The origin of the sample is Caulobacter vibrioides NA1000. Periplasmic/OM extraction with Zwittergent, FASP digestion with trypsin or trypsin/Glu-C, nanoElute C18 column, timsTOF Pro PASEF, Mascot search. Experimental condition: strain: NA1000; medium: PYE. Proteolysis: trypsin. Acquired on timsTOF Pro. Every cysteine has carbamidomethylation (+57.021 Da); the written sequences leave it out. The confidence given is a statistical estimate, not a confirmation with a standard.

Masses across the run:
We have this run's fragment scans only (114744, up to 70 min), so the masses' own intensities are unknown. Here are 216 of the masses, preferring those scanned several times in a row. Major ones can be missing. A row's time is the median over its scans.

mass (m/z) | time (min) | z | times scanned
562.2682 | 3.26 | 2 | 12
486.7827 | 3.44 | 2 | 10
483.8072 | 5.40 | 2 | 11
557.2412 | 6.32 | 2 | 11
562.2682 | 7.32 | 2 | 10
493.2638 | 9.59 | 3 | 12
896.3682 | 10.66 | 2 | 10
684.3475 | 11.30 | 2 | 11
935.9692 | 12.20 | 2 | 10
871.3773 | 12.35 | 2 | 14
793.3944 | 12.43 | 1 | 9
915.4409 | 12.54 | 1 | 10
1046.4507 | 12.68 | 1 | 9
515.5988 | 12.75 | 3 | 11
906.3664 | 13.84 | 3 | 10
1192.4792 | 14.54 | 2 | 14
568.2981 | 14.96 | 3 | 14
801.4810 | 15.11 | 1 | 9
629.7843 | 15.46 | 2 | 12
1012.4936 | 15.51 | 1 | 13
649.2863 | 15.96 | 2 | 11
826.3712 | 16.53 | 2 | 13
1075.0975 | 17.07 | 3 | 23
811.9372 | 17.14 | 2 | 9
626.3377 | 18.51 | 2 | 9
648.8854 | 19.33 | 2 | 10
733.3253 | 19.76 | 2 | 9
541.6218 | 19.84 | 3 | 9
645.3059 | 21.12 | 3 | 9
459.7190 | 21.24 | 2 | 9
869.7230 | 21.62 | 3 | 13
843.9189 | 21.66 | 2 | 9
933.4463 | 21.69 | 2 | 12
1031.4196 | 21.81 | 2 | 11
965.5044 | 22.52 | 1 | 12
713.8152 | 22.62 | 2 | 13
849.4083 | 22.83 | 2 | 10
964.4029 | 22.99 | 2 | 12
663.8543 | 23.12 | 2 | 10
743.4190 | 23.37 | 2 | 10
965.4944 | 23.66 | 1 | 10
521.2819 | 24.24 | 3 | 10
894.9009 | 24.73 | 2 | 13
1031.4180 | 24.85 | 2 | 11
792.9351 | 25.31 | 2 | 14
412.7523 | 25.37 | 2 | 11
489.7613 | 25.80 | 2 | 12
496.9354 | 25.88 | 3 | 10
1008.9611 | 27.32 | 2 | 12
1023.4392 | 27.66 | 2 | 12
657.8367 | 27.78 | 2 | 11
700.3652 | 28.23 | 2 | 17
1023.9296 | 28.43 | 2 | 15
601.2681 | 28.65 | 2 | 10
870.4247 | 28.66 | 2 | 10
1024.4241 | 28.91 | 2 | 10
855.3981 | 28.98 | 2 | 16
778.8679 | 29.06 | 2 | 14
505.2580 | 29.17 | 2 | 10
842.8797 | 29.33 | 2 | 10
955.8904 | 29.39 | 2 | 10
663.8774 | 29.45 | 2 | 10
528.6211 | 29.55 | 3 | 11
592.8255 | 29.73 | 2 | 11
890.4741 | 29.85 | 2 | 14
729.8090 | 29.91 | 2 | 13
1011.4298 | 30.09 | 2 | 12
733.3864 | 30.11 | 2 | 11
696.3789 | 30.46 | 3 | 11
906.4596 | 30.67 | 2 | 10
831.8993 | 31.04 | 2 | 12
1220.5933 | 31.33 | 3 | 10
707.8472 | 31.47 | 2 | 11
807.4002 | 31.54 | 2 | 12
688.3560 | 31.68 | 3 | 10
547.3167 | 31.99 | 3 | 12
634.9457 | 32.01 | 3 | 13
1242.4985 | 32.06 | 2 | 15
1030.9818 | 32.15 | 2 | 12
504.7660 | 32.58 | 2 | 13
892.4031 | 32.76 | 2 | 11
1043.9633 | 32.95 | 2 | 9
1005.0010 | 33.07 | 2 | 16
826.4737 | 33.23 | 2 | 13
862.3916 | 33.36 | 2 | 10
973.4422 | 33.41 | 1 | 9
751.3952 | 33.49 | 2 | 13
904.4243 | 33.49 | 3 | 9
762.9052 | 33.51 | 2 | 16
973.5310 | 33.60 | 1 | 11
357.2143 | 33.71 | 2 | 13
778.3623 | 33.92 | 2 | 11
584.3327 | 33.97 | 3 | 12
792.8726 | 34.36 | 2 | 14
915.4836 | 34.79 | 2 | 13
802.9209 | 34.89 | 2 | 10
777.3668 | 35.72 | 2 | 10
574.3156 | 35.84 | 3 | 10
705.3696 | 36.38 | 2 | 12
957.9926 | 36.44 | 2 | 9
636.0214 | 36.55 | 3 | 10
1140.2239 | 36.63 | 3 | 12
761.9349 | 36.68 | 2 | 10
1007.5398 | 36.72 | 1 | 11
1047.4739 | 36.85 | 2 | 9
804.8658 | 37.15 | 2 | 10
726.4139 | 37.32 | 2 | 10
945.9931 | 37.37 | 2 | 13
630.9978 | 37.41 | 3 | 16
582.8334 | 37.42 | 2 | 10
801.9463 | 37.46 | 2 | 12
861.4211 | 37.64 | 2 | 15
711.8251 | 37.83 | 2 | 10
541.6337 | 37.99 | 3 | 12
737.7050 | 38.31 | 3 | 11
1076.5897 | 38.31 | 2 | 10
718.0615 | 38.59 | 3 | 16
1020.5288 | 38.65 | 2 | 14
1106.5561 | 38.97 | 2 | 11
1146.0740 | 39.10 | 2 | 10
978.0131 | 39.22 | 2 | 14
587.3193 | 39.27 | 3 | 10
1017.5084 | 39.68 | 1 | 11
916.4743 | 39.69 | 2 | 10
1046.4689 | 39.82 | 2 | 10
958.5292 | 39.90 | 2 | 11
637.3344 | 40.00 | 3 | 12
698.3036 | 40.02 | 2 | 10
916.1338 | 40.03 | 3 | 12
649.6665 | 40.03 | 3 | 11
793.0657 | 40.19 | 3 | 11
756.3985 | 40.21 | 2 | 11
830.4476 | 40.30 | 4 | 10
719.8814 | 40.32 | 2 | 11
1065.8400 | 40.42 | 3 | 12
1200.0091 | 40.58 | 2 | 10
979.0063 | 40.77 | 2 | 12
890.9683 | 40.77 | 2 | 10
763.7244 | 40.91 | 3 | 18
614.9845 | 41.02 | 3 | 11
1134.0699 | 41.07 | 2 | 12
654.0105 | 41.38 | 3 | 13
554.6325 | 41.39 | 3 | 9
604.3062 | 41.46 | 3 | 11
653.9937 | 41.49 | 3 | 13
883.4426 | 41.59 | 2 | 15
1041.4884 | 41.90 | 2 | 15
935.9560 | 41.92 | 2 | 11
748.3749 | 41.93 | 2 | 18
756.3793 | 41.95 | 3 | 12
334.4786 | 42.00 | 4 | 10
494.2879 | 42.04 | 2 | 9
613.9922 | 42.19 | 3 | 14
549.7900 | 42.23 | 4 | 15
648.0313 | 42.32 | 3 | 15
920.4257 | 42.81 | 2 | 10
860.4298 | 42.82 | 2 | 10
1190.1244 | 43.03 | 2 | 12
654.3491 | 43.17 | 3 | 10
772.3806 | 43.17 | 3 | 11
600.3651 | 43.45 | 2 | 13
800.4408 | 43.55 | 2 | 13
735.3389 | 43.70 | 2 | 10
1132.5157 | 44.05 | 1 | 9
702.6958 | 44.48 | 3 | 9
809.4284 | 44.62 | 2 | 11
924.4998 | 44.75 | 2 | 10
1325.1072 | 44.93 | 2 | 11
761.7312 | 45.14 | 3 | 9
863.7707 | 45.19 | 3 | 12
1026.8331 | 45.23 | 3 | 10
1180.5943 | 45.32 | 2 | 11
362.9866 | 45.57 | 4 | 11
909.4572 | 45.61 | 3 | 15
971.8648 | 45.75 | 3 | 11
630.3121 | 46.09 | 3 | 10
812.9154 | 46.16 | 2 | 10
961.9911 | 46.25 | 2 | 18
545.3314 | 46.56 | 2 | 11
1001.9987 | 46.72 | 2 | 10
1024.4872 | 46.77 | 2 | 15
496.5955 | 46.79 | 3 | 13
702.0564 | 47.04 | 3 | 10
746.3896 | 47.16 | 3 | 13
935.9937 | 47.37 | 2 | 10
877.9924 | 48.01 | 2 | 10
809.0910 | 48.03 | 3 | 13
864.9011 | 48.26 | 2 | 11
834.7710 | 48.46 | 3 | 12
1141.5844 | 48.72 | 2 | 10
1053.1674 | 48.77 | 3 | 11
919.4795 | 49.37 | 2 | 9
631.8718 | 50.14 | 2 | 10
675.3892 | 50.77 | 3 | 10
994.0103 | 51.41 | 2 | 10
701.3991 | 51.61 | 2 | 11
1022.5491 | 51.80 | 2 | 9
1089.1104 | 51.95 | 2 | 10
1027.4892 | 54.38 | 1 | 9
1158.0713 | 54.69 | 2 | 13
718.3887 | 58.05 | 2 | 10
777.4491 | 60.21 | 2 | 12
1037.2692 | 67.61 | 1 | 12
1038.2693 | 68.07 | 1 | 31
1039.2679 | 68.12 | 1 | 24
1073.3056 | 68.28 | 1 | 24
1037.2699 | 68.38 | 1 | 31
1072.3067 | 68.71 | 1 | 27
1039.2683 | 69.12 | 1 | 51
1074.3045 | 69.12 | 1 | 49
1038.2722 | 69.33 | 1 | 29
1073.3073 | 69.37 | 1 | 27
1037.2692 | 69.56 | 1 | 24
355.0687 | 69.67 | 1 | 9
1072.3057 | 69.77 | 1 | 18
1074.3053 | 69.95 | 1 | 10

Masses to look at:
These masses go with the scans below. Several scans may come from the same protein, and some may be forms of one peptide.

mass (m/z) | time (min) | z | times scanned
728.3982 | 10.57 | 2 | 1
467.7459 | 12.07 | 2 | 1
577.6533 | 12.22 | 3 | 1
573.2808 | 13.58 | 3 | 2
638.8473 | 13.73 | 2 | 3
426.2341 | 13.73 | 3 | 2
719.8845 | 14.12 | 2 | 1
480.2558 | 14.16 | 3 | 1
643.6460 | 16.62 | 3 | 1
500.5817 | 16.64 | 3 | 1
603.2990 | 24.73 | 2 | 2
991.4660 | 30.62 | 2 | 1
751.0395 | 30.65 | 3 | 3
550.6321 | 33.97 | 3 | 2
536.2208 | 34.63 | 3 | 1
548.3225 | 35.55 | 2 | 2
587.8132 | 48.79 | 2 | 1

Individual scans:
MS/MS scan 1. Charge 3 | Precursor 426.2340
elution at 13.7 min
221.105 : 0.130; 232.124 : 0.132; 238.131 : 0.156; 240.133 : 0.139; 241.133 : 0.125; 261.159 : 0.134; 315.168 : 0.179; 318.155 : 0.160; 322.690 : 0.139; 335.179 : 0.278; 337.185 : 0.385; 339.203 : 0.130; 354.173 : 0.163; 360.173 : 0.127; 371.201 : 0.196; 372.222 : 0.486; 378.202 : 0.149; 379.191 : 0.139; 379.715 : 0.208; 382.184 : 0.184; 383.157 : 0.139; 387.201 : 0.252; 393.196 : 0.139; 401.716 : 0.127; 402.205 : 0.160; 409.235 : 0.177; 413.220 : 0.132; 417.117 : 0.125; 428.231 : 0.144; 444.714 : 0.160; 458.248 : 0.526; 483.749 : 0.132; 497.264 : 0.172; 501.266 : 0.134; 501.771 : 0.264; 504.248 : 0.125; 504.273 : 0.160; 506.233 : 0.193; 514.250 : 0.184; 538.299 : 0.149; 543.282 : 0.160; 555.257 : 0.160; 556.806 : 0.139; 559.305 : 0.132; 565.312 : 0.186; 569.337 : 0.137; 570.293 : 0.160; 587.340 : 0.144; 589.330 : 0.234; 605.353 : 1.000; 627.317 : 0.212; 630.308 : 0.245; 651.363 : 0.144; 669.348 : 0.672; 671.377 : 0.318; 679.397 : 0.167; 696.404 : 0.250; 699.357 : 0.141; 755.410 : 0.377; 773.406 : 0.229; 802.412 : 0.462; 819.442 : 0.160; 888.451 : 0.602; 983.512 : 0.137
Assigned peaks: 372.222: y3; 587.340: y5; 322.690: y6^2; 773.406: y7; 888.451: y8; 501.266: y9^2; 565.312: y10^2; 504.273: b4; 501.771: b9^2; 569.337: y5-18; 755.410: y7-18; 378.202: y7-18^2; 983.512: y9-18; 556.806: y10-17^2; 315.168: internal-EGK
Matches:
- FKLDEGKSPQK, 0.99
From: Electron transfer flavoprotein-ubiquinone oxidoreductase (fzeA, A0A0H3C7Z9)

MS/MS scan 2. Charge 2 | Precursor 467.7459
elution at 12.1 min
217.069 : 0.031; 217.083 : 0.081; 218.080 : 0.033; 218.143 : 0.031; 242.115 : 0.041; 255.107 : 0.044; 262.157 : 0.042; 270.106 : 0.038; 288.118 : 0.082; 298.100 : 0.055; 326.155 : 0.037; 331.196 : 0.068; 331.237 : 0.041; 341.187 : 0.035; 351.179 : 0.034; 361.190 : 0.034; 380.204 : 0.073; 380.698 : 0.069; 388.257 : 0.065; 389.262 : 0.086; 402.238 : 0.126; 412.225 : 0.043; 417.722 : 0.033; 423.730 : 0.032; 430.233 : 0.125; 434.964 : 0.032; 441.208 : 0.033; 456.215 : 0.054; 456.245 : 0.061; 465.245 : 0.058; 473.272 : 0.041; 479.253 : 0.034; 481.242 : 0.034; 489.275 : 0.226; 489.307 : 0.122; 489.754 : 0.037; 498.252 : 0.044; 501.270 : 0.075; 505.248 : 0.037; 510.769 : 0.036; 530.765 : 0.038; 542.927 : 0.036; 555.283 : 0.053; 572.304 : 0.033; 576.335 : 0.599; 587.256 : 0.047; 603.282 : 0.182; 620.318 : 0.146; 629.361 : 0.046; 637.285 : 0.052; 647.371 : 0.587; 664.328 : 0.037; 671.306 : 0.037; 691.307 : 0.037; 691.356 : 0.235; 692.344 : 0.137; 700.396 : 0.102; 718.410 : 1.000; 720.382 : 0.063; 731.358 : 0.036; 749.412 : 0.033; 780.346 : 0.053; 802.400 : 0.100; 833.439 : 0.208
Assigned peaks: 331.237: y3; 388.257: y4; 489.307: y5; 576.335: y6; 647.371: y7; 718.410: y8; 833.439: y9; 217.083: b2; 288.118: b3; 629.361: y7-18; 700.396: y8-18; 270.106: b3-18
Matches:
- TDAASTGLAK, 0.99
From: Electron transfer flavoprotein-ubiquinone oxidoreductase (fzeA, A0A0H3C7Z9)

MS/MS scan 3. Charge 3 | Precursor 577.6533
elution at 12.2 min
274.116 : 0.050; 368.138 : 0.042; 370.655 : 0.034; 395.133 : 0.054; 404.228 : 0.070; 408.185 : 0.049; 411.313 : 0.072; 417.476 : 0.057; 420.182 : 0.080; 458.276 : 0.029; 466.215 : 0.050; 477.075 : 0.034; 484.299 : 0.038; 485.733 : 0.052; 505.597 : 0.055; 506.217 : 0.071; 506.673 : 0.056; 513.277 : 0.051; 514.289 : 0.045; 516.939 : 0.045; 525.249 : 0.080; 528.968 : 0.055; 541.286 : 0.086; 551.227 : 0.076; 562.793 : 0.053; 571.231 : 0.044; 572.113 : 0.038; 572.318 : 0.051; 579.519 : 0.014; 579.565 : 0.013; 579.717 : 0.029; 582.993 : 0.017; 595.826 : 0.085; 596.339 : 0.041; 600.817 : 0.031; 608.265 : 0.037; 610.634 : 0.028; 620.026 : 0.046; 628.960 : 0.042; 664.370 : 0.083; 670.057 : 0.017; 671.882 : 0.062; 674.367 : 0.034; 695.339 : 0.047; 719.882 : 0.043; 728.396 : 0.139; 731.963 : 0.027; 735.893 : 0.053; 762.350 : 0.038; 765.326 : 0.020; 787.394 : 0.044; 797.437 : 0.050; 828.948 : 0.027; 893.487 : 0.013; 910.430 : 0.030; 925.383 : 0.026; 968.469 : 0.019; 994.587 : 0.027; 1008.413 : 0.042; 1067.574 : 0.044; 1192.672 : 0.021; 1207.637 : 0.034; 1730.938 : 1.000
Assigned peaks: 893.487: y8; 595.826: y11^2; 664.370: y12^2; 728.396: y13^2; 404.228: b3; 541.286: b4; 735.893: b12^2; 719.882: y13-17^2; 1730.938: p
Matches:
- FKQHPTVRPHLEGGK, 0.90
From: Electron transfer flavoprotein-ubiquinone oxidoreductase (fzeA, A0A0H3C7Z9)

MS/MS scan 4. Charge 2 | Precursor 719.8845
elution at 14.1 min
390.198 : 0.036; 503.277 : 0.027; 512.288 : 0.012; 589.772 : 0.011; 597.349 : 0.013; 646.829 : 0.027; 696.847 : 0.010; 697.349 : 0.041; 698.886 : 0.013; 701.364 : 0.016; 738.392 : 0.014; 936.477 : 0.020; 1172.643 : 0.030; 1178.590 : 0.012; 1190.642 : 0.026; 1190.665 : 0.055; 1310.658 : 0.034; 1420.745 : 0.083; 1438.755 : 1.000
Assigned peaks: 390.198: y4; 503.277: y5; 1190.665: y11; 936.477: b8; 1178.590: b10; 646.829: b12^2; 1172.643: y11-18; 1438.755: p
Matches:
- [-17.0265]-QHPTVRPHLEGGK, 0.90
From: Electron transfer flavoprotein-ubiquinone oxidoreductase (fzeA, A0A0H3C7Z9)

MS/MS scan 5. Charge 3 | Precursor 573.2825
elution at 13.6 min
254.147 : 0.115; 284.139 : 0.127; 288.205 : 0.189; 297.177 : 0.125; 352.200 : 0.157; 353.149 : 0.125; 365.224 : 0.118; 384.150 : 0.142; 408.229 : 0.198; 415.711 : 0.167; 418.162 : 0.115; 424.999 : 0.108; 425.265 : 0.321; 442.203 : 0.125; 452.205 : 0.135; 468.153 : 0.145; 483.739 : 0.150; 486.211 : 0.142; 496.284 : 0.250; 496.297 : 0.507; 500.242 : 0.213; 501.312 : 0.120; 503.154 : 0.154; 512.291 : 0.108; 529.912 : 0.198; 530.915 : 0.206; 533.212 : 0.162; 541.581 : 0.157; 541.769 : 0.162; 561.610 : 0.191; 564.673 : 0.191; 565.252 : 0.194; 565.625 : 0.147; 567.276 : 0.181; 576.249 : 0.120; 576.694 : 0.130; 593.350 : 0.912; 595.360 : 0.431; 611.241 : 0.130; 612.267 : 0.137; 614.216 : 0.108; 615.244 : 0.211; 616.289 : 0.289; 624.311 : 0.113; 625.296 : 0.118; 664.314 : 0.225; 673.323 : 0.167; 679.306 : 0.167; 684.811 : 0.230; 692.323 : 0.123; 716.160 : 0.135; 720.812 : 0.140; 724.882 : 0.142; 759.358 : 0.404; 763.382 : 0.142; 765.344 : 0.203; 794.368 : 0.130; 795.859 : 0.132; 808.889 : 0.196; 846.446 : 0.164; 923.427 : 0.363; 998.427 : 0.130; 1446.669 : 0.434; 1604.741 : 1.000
Assigned peaks: 288.205: y2; 425.265: y3; 496.297: y4; 593.350: y5; 297.177: y5^2; 616.289: y10^2; 673.323: y11^2; 1446.669: y12; 759.358: y13^2; 1604.741: y14; 624.311: b6; 408.229: y3-17; 664.314: y11-18^2; 794.368: y14-17^2; 254.147: b3-18; 567.276: p-18^3
Matches:
- LSATNHEEDQPAHLR, 0.99
From: Electron transfer flavoprotein-ubiquinone oxidoreductase (fzeA, A0A0H3C7Z9)

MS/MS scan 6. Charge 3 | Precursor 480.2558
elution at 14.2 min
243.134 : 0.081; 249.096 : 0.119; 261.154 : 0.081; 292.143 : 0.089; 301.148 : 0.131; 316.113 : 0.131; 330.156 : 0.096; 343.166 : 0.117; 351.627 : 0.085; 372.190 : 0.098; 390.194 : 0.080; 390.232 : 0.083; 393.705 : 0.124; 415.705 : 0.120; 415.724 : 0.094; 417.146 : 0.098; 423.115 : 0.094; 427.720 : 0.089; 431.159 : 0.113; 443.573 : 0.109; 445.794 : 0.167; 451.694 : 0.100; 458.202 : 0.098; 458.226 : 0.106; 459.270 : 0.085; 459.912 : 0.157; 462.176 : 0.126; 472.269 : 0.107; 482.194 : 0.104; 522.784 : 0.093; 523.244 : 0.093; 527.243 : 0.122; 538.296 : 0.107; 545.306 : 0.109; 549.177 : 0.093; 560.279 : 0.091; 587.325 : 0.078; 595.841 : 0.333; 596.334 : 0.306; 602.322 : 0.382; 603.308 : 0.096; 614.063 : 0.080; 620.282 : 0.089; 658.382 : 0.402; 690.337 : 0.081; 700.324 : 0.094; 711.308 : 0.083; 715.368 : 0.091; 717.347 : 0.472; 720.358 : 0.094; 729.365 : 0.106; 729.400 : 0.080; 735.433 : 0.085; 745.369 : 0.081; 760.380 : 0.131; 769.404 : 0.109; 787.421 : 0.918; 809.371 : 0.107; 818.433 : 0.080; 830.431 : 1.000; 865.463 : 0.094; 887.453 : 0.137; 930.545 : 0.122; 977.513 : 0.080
Assigned peaks: 261.154: y3; 390.194: y4; 595.841: y11^2; 249.096: b2; 372.190: y4-18; 720.358: y7-17; 538.296: y10-18^2; 587.325: y11-17^2
Matches:
- [-17.0265]-QHPTVRPHLEGGK, 0.90
From: Electron transfer flavoprotein-ubiquinone oxidoreductase (fzeA, A0A0H3C7Z9)

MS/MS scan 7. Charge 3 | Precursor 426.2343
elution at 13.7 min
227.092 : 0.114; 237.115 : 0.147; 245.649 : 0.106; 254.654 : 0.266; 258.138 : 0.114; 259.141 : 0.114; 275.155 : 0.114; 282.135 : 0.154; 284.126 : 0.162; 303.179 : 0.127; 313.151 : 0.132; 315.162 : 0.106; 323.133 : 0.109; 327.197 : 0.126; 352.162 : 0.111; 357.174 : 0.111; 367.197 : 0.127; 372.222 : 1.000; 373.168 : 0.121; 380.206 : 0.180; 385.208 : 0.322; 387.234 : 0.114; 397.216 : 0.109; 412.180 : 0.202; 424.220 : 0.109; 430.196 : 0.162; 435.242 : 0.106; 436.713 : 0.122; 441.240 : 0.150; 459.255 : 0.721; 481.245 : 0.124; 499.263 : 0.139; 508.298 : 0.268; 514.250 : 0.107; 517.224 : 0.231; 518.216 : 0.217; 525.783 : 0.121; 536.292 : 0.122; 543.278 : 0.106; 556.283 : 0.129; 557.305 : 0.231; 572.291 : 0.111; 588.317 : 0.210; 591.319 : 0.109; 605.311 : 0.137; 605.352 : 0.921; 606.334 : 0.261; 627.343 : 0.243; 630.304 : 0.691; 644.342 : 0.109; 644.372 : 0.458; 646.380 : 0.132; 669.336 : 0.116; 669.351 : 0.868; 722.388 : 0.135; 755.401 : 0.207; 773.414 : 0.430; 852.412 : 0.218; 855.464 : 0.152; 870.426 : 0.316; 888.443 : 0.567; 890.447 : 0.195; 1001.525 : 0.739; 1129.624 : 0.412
The same precursor as scan 1 and at about the same time. Recurring here: that scan's y3, y7 and y8.
Assigned peaks: 372.222: y3; 459.255: y4; 644.372: y6; 773.414: y7; 888.443: y8; 1001.525: y9; 1129.624: y10; 441.240: y4-18; 627.343: y6-17; 755.401: y7-18; 870.426: y8-18; 259.141: b2-17; 313.151: internal-SPQ; 430.196: internal-DEGK
Matches:
- FKLDEGKSPQK, 0.99
From: Electron transfer flavoprotein-ubiquinone oxidoreductase (fzeA, A0A0H3C7Z9)

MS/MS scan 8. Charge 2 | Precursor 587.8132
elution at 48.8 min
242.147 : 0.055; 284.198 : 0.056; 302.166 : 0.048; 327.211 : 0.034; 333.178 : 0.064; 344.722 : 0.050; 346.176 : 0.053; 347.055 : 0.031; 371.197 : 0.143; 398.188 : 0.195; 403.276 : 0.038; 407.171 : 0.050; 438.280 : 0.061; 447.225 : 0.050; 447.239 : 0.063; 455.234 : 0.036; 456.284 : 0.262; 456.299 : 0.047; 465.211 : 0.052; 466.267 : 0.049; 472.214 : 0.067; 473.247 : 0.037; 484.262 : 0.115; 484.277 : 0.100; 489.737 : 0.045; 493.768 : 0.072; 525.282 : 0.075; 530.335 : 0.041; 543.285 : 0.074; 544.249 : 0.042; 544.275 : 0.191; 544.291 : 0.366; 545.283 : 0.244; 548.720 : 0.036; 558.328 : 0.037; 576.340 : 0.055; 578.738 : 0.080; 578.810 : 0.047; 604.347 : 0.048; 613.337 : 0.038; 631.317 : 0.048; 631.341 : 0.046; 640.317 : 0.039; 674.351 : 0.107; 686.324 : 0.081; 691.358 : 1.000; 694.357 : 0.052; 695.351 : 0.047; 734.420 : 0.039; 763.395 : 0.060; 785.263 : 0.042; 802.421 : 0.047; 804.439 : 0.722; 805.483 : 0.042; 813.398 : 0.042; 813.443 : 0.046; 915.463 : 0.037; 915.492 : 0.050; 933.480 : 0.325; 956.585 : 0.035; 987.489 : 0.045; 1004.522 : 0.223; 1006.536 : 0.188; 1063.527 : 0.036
Assigned peaks: 447.239: y3; 544.291: y4; 691.358: y5; 346.176: y5^2; 804.439: y6; 933.480: y7; 1004.522: y8; 242.147: b3; 371.197: b4; 484.277: b5; 631.341: b6; 915.463: y7-18; 987.489: y8-17; 493.768: y8-18^2; 466.267: b5-18; 613.337: b6-18; 456.284: a5; 578.810: p-18^2
Matches:
- GLAELFPNWK, 0.99
From: Electron transfer flavoprotein-ubiquinone oxidoreductase (fzeA, A0A0H3C7Z9)

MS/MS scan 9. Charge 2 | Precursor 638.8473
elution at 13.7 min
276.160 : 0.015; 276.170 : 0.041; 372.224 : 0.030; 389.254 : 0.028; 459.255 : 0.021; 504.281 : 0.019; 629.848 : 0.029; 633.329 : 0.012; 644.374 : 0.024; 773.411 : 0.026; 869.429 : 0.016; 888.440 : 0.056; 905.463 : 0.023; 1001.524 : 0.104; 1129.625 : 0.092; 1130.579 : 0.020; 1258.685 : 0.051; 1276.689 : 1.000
The same neutral mass as scan 1, in a different charge state and at about the same time. Recurring here: that scan's b4, y3, y7 and y8.
Assigned peaks: 372.224: y3; 459.255: y4; 644.374: y6; 773.411: y7; 888.440: y8; 1001.524: y9; 1129.625: y10; 276.170: b2; 389.254: b3; 504.281: b4; 633.329: b5; 905.463: b8; 1130.579: b10; 629.848: p-18^2; 1276.689: p
Matches:
- FKLDEGKSPQK, 0.99
From: Electron transfer flavoprotein-ubiquinone oxidoreductase (fzeA, A0A0H3C7Z9)

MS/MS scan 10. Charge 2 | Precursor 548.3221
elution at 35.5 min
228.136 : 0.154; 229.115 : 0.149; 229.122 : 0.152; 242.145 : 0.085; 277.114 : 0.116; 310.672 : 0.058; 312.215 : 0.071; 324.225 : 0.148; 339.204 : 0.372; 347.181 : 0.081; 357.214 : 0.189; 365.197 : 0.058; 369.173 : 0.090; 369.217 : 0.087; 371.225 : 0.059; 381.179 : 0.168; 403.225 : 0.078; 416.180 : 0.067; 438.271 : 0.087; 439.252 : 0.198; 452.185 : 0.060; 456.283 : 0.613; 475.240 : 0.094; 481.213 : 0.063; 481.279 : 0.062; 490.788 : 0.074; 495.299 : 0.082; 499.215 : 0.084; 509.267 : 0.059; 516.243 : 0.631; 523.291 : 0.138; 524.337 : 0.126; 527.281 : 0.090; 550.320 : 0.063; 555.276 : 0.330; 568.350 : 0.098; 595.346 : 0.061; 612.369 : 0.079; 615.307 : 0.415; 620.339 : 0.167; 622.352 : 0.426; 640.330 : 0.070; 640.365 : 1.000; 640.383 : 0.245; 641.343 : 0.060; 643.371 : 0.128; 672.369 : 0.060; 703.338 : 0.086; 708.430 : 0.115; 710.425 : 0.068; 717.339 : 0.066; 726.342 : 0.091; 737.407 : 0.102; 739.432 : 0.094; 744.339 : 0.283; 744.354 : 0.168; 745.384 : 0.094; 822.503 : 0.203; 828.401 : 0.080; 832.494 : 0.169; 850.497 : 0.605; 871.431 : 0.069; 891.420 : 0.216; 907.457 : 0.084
Assigned peaks: 456.283: y4; 739.432: y7; 357.214: b3; 640.365: b6; 737.407: b7; 369.217: b7^2; 850.497: b8; 228.136: y2-18; 229.115: y2-17; 438.271: y4-18; 439.252: y4-17; 339.204: b3-18; 523.291: b5-18; 622.352: b6-18; 832.494: b8-18; 481.279: b9-17^2; 612.369: a6; 822.503: a8
Matches:
- LKDPSVPIQV, 0.60
- other, 0.40
From: Electron transfer flavoprotein-ubiquinone oxidoreductase (fzeA, A0A0H3C7Z9), if the peptide is right

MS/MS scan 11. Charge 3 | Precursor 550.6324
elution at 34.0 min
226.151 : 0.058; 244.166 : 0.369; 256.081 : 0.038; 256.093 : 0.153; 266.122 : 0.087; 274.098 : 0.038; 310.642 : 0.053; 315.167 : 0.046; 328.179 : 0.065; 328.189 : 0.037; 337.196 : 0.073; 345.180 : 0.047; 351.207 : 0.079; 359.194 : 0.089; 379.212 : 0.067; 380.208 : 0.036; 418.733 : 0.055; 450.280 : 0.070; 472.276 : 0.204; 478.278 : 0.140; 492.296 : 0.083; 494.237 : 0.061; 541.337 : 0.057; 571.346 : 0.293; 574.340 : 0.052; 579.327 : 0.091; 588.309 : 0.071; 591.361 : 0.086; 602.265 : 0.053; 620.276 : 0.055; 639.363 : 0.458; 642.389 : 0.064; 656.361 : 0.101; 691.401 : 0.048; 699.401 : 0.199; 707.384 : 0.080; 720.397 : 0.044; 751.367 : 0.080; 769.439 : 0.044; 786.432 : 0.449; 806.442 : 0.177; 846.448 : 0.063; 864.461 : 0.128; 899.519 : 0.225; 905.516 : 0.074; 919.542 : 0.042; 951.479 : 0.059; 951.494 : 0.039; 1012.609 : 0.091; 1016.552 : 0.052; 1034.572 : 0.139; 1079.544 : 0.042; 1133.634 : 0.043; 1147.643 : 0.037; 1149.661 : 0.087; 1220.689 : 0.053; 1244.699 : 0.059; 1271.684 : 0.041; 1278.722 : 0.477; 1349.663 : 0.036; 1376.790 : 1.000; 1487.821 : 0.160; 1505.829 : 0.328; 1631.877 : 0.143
Assigned peaks: 244.166: y2; 359.194: y3; 472.276: y4; 571.346: y5; 642.389: y6; 699.401: y7; 786.432: y8; 899.519: y9; 1012.609: y10; 1149.661: y11; 1220.689: y12; 639.363: y13^2; 1376.790: y14; 1505.829: y15; 274.098: b3; 751.367: b8; 864.461: b9; 951.494: b10; 1079.544: b12; 1487.821: y15-18; 256.093: b3-18; 620.276: b7-18; 310.642: b7-18^2; 846.448: b9-18; 315.167: internal-SGAV; 328.189: internal-VID
Matches:
- GSEVGAHILSGAVIDPK, 0.99
From: Electron transfer flavoprotein-ubiquinone oxidoreductase (fzeA, A0A0H3C7Z9)

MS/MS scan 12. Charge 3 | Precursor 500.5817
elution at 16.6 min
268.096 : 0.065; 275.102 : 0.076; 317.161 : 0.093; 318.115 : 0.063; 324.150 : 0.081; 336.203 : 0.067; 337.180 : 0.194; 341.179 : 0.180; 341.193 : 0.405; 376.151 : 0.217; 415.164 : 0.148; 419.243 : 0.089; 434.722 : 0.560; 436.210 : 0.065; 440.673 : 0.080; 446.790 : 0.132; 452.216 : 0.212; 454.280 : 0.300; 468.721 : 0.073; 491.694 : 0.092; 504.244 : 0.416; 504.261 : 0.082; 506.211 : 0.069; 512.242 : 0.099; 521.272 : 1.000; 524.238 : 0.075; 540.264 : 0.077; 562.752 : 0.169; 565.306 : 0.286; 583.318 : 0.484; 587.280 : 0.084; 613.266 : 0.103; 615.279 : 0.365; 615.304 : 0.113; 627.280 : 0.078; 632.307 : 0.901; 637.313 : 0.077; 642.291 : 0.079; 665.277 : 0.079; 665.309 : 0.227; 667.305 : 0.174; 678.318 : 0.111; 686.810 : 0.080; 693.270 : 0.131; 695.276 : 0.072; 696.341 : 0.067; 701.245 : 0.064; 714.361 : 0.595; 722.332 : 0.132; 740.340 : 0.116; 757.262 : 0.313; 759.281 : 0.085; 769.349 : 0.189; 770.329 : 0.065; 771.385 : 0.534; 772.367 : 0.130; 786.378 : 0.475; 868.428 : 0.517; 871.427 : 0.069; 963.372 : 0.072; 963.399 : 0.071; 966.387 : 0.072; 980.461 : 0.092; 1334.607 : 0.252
Assigned peaks: 341.193: y3; 454.280: y4; 583.318: y5; 714.361: y6; 771.385: y7; 868.428: y8; 434.722: y8^2; 341.179: b3; 504.244: b4; 632.307: b5; 786.378: b7; 565.306: y5-18; 696.341: y6-18; 324.150: b3-17; 615.279: b5-17; 769.349: b7-17; 376.151: internal-PDY; 415.164: internal-PGME; 665.309: internal-PGMELH
Matches:
- KPDYQPGMELHGK, 0.99
From: Electron transfer flavoprotein-ubiquinone oxidoreductase (fzeA, A0A0H3C7Z9)

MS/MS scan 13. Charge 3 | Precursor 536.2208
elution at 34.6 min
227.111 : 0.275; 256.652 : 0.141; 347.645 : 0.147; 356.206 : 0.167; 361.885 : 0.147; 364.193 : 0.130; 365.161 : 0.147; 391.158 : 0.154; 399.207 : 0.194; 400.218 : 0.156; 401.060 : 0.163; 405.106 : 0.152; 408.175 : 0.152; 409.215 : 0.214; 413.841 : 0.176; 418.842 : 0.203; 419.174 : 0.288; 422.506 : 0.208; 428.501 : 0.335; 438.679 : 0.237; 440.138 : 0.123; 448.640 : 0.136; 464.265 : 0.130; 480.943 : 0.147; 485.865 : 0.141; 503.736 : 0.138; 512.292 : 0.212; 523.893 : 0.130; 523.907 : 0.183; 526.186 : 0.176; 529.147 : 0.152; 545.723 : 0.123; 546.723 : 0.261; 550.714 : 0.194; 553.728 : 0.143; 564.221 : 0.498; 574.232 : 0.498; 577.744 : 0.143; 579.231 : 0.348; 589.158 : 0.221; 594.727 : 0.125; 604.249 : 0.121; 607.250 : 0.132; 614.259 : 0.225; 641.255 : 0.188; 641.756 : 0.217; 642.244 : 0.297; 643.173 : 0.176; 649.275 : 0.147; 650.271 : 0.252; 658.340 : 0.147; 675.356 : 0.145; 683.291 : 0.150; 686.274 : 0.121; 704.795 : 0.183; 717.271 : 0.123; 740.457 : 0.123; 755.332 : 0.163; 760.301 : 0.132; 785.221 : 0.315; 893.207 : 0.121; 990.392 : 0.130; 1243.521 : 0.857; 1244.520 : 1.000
Assigned peaks: no assignments
Matches: no confident match

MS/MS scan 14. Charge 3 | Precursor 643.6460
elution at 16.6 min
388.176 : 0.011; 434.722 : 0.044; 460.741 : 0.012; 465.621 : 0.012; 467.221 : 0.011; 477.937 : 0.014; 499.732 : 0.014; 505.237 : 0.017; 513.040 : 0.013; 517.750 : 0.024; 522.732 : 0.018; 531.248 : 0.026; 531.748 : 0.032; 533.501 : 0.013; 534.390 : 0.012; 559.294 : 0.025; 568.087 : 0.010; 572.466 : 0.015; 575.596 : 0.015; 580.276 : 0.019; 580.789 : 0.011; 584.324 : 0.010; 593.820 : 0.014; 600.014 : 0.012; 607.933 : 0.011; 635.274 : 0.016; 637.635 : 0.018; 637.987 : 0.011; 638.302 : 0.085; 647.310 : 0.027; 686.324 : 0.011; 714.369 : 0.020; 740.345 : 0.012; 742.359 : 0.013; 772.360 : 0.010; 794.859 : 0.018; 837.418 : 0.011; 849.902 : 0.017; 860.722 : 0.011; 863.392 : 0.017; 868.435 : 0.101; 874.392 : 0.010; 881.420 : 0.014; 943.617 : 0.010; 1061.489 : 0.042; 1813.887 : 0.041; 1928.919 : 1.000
Relative to scan 12, this peptide measures about 429.19 Da heavier. Shared peaks include scan 12's y6, y8 and y8^2. Shifted by that mass: that scan's b5 to 1061.489 (b9 here).
Assigned peaks: 714.369: y6; 868.435: y8; 434.722: y8^2; 580.276: y10^2; 686.324: y12^2; 1813.887: y16; 467.221: b8^2; 1061.489: b9; 531.248: b9^2; 794.859: b14^2; 863.392: b15^2; 522.732: b9-17^2; 637.635: p-18^3; 1928.919: p; 531.748: b9^2+i
Matches:
- DGEKKPDYQPGMELHGK, 0.99
From: Electron transfer flavoprotein-ubiquinone oxidoreductase (fzeA, A0A0H3C7Z9)

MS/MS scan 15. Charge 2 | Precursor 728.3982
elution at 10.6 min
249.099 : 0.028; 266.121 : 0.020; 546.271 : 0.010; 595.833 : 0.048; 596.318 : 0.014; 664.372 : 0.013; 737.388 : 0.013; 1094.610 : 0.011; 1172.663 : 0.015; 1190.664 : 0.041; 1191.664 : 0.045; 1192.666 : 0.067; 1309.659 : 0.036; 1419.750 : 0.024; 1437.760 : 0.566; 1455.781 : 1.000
Assigned peaks: 737.388: y7; 1190.664: y11; 595.833: y11^2; 664.372: y12^2; 266.121: b2; 1309.659: b12; 1172.663: y11-18; 249.099: b2-17; 546.271: b5-17; 1455.781: p; 1191.664: y11+i
Matches:
- QHPTVRPHLEGGK, 0.90
From: Electron transfer flavoprotein-ubiquinone oxidoreductase (fzeA, A0A0H3C7Z9)

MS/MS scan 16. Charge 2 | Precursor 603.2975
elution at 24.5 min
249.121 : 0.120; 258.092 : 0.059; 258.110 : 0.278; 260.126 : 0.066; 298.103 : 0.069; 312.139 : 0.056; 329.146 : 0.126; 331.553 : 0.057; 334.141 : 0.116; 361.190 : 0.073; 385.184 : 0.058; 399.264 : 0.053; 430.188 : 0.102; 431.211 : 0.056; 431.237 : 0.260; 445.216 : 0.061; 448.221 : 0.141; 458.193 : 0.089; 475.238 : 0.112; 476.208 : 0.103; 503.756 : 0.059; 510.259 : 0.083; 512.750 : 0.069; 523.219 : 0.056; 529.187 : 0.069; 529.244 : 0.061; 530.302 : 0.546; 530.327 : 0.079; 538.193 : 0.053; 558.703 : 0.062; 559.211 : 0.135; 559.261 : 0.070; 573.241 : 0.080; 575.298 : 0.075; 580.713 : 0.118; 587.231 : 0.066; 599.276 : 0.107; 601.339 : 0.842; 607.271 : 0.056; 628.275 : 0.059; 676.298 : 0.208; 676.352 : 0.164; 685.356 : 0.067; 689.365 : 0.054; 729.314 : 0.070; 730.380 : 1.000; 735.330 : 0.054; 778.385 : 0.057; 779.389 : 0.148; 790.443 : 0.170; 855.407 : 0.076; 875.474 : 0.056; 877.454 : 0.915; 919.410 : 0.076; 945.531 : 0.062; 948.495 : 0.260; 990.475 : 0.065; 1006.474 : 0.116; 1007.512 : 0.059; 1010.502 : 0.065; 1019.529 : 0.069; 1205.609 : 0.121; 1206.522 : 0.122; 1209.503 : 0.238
Assigned peaks: 431.237: y4; 530.302: y5; 601.339: y6; 730.380: y7; 877.454: y8; 948.495: y9; 1019.529: y10; 510.259: y10^2; 258.110: b3; 329.146: b4; 476.208: b5; 676.298: b7; 559.261: y11-17^2; 448.221: a5
Matches:
- ADAAFEAVQAGR, 0.99
From: Electron transfer flavoprotein-ubiquinone oxidoreductase (fzeA, A0A0H3C7Z9)

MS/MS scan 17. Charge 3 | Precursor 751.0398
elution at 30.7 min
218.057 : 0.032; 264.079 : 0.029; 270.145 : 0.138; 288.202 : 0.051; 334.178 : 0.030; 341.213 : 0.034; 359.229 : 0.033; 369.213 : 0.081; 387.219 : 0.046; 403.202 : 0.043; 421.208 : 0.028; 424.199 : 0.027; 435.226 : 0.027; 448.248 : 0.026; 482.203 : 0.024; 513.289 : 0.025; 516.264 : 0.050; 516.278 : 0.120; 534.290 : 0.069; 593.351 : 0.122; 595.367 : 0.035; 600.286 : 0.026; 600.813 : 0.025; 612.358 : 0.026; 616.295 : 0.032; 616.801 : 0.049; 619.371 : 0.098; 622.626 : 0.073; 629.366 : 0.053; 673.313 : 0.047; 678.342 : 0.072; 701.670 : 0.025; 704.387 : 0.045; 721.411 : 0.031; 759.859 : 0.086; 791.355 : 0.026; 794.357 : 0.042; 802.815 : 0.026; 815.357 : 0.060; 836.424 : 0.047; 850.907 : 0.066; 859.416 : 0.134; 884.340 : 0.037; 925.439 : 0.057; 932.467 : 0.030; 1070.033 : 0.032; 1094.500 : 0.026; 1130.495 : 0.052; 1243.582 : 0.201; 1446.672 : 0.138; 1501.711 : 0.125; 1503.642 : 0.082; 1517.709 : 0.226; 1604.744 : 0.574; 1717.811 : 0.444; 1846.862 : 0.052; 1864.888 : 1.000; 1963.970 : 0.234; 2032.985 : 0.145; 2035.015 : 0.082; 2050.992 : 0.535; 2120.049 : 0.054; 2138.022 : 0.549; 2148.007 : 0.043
Relative to scan 5, the neutral mass is about 533.27 Da heavier. Shared peaks include scan 5's y2, y5, y10^2, y11^2, y12 and y14.
Assigned peaks: 288.202: y2; 593.351: y5; 721.411: y6; 616.295: y10^2; 673.313: y11^2; 1446.672: y12; 1517.709: y13; 1604.744: y14; 1717.811: y15; 859.416: y15^2; 1864.888: y16; 1963.970: y17; 2050.992: y18; 2138.022: y19; 387.219: b4; 534.290: b5; 704.387: y6-17; 794.357: y14-17^2; 850.907: y15-17^2; 1846.862: y16-18; 2032.985: y18-18; 270.145: b3-18; 369.213: b4-18; 516.278: b5-18; 629.366: b6-18; 359.229: a4; 334.178: internal-SVF; 421.208: internal-SSVF
Matches:
- LSSVFLSATNHEEDQPAHLR, 0.99
From: Electron transfer flavoprotein-ubiquinone oxidoreductase (fzeA, A0A0H3C7Z9)

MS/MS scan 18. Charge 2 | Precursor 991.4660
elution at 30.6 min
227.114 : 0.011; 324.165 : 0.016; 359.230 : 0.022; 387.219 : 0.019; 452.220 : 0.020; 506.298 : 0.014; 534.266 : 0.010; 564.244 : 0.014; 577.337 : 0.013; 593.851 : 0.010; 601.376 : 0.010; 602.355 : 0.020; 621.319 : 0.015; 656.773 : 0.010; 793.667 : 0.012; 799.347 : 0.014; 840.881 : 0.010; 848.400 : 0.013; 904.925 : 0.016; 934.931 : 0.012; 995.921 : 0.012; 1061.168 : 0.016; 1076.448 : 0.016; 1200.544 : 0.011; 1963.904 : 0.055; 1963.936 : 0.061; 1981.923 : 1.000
Compared with scan 17, this peptide measures about 269.18 Da lighter. The peaks in common include scan 17's b4. Moved by the same mass: that scan's y5 to 324.165 (y3 here), y6 to 452.220 (y4 here).
Assigned peaks: 227.114: y2; 324.165: y3; 452.220: y4; 1076.448: y9; 934.931: y17^2; 387.219: b4; 904.925: b17-18^2; 359.230: a4; 1981.923: p
Matches:
- LSSVFLSATNHEEDQPAH, 0.90
From: Electron transfer flavoprotein-ubiquinone oxidoreductase (fzeA, A0A0H3C7Z9)

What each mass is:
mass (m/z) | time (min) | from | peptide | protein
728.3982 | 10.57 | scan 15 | QHPTVRPHLEGGK | fzeA
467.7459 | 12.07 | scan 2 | TDAASTGLAK | fzeA
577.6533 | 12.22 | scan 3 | FKQHPTVRPHLEGGK | fzeA
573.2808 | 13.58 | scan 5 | LSATNHEEDQPAHLR | fzeA
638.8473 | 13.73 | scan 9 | FKLDEGKSPQK | fzeA
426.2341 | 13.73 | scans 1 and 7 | FKLDEGKSPQK | fzeA
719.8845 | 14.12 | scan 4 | [-17.0265]-QHPTVRPHLEGGK | fzeA
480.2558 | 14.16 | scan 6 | [-17.0265]-QHPTVRPHLEGGK | fzeA
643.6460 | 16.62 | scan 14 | DGEKKPDYQPGMELHGK | fzeA
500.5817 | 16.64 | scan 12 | KPDYQPGMELHGK | fzeA
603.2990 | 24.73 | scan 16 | ADAAFEAVQAGR | fzeA
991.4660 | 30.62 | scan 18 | LSSVFLSATNHEEDQPAH | fzeA
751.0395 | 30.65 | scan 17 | LSSVFLSATNHEEDQPAHLR | fzeA
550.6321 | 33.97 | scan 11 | GSEVGAHILSGAVIDPK | fzeA
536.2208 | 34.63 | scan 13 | not assigned | -
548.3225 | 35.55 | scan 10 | LKDPSVPIQV (uncertain) | fzeA, if the peptide is right
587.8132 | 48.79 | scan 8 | GLAELFPNWK | fzeA

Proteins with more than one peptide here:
- Scans 1, 2, 3, 4, 5, 6, 7, 8, 9, 11, 12, 14, 15, 16, 17 and 18: 12 peptides of Electron transfer flavoprotein-ubiquinone oxidoreductase (fzeA, A0A0H3C7Z9). These scans cover residues 49-75, 168-184, 204-214, 285-299, 353-364, 432-441 and 460-479 of its 558 residues. Scan 10 may belong here too.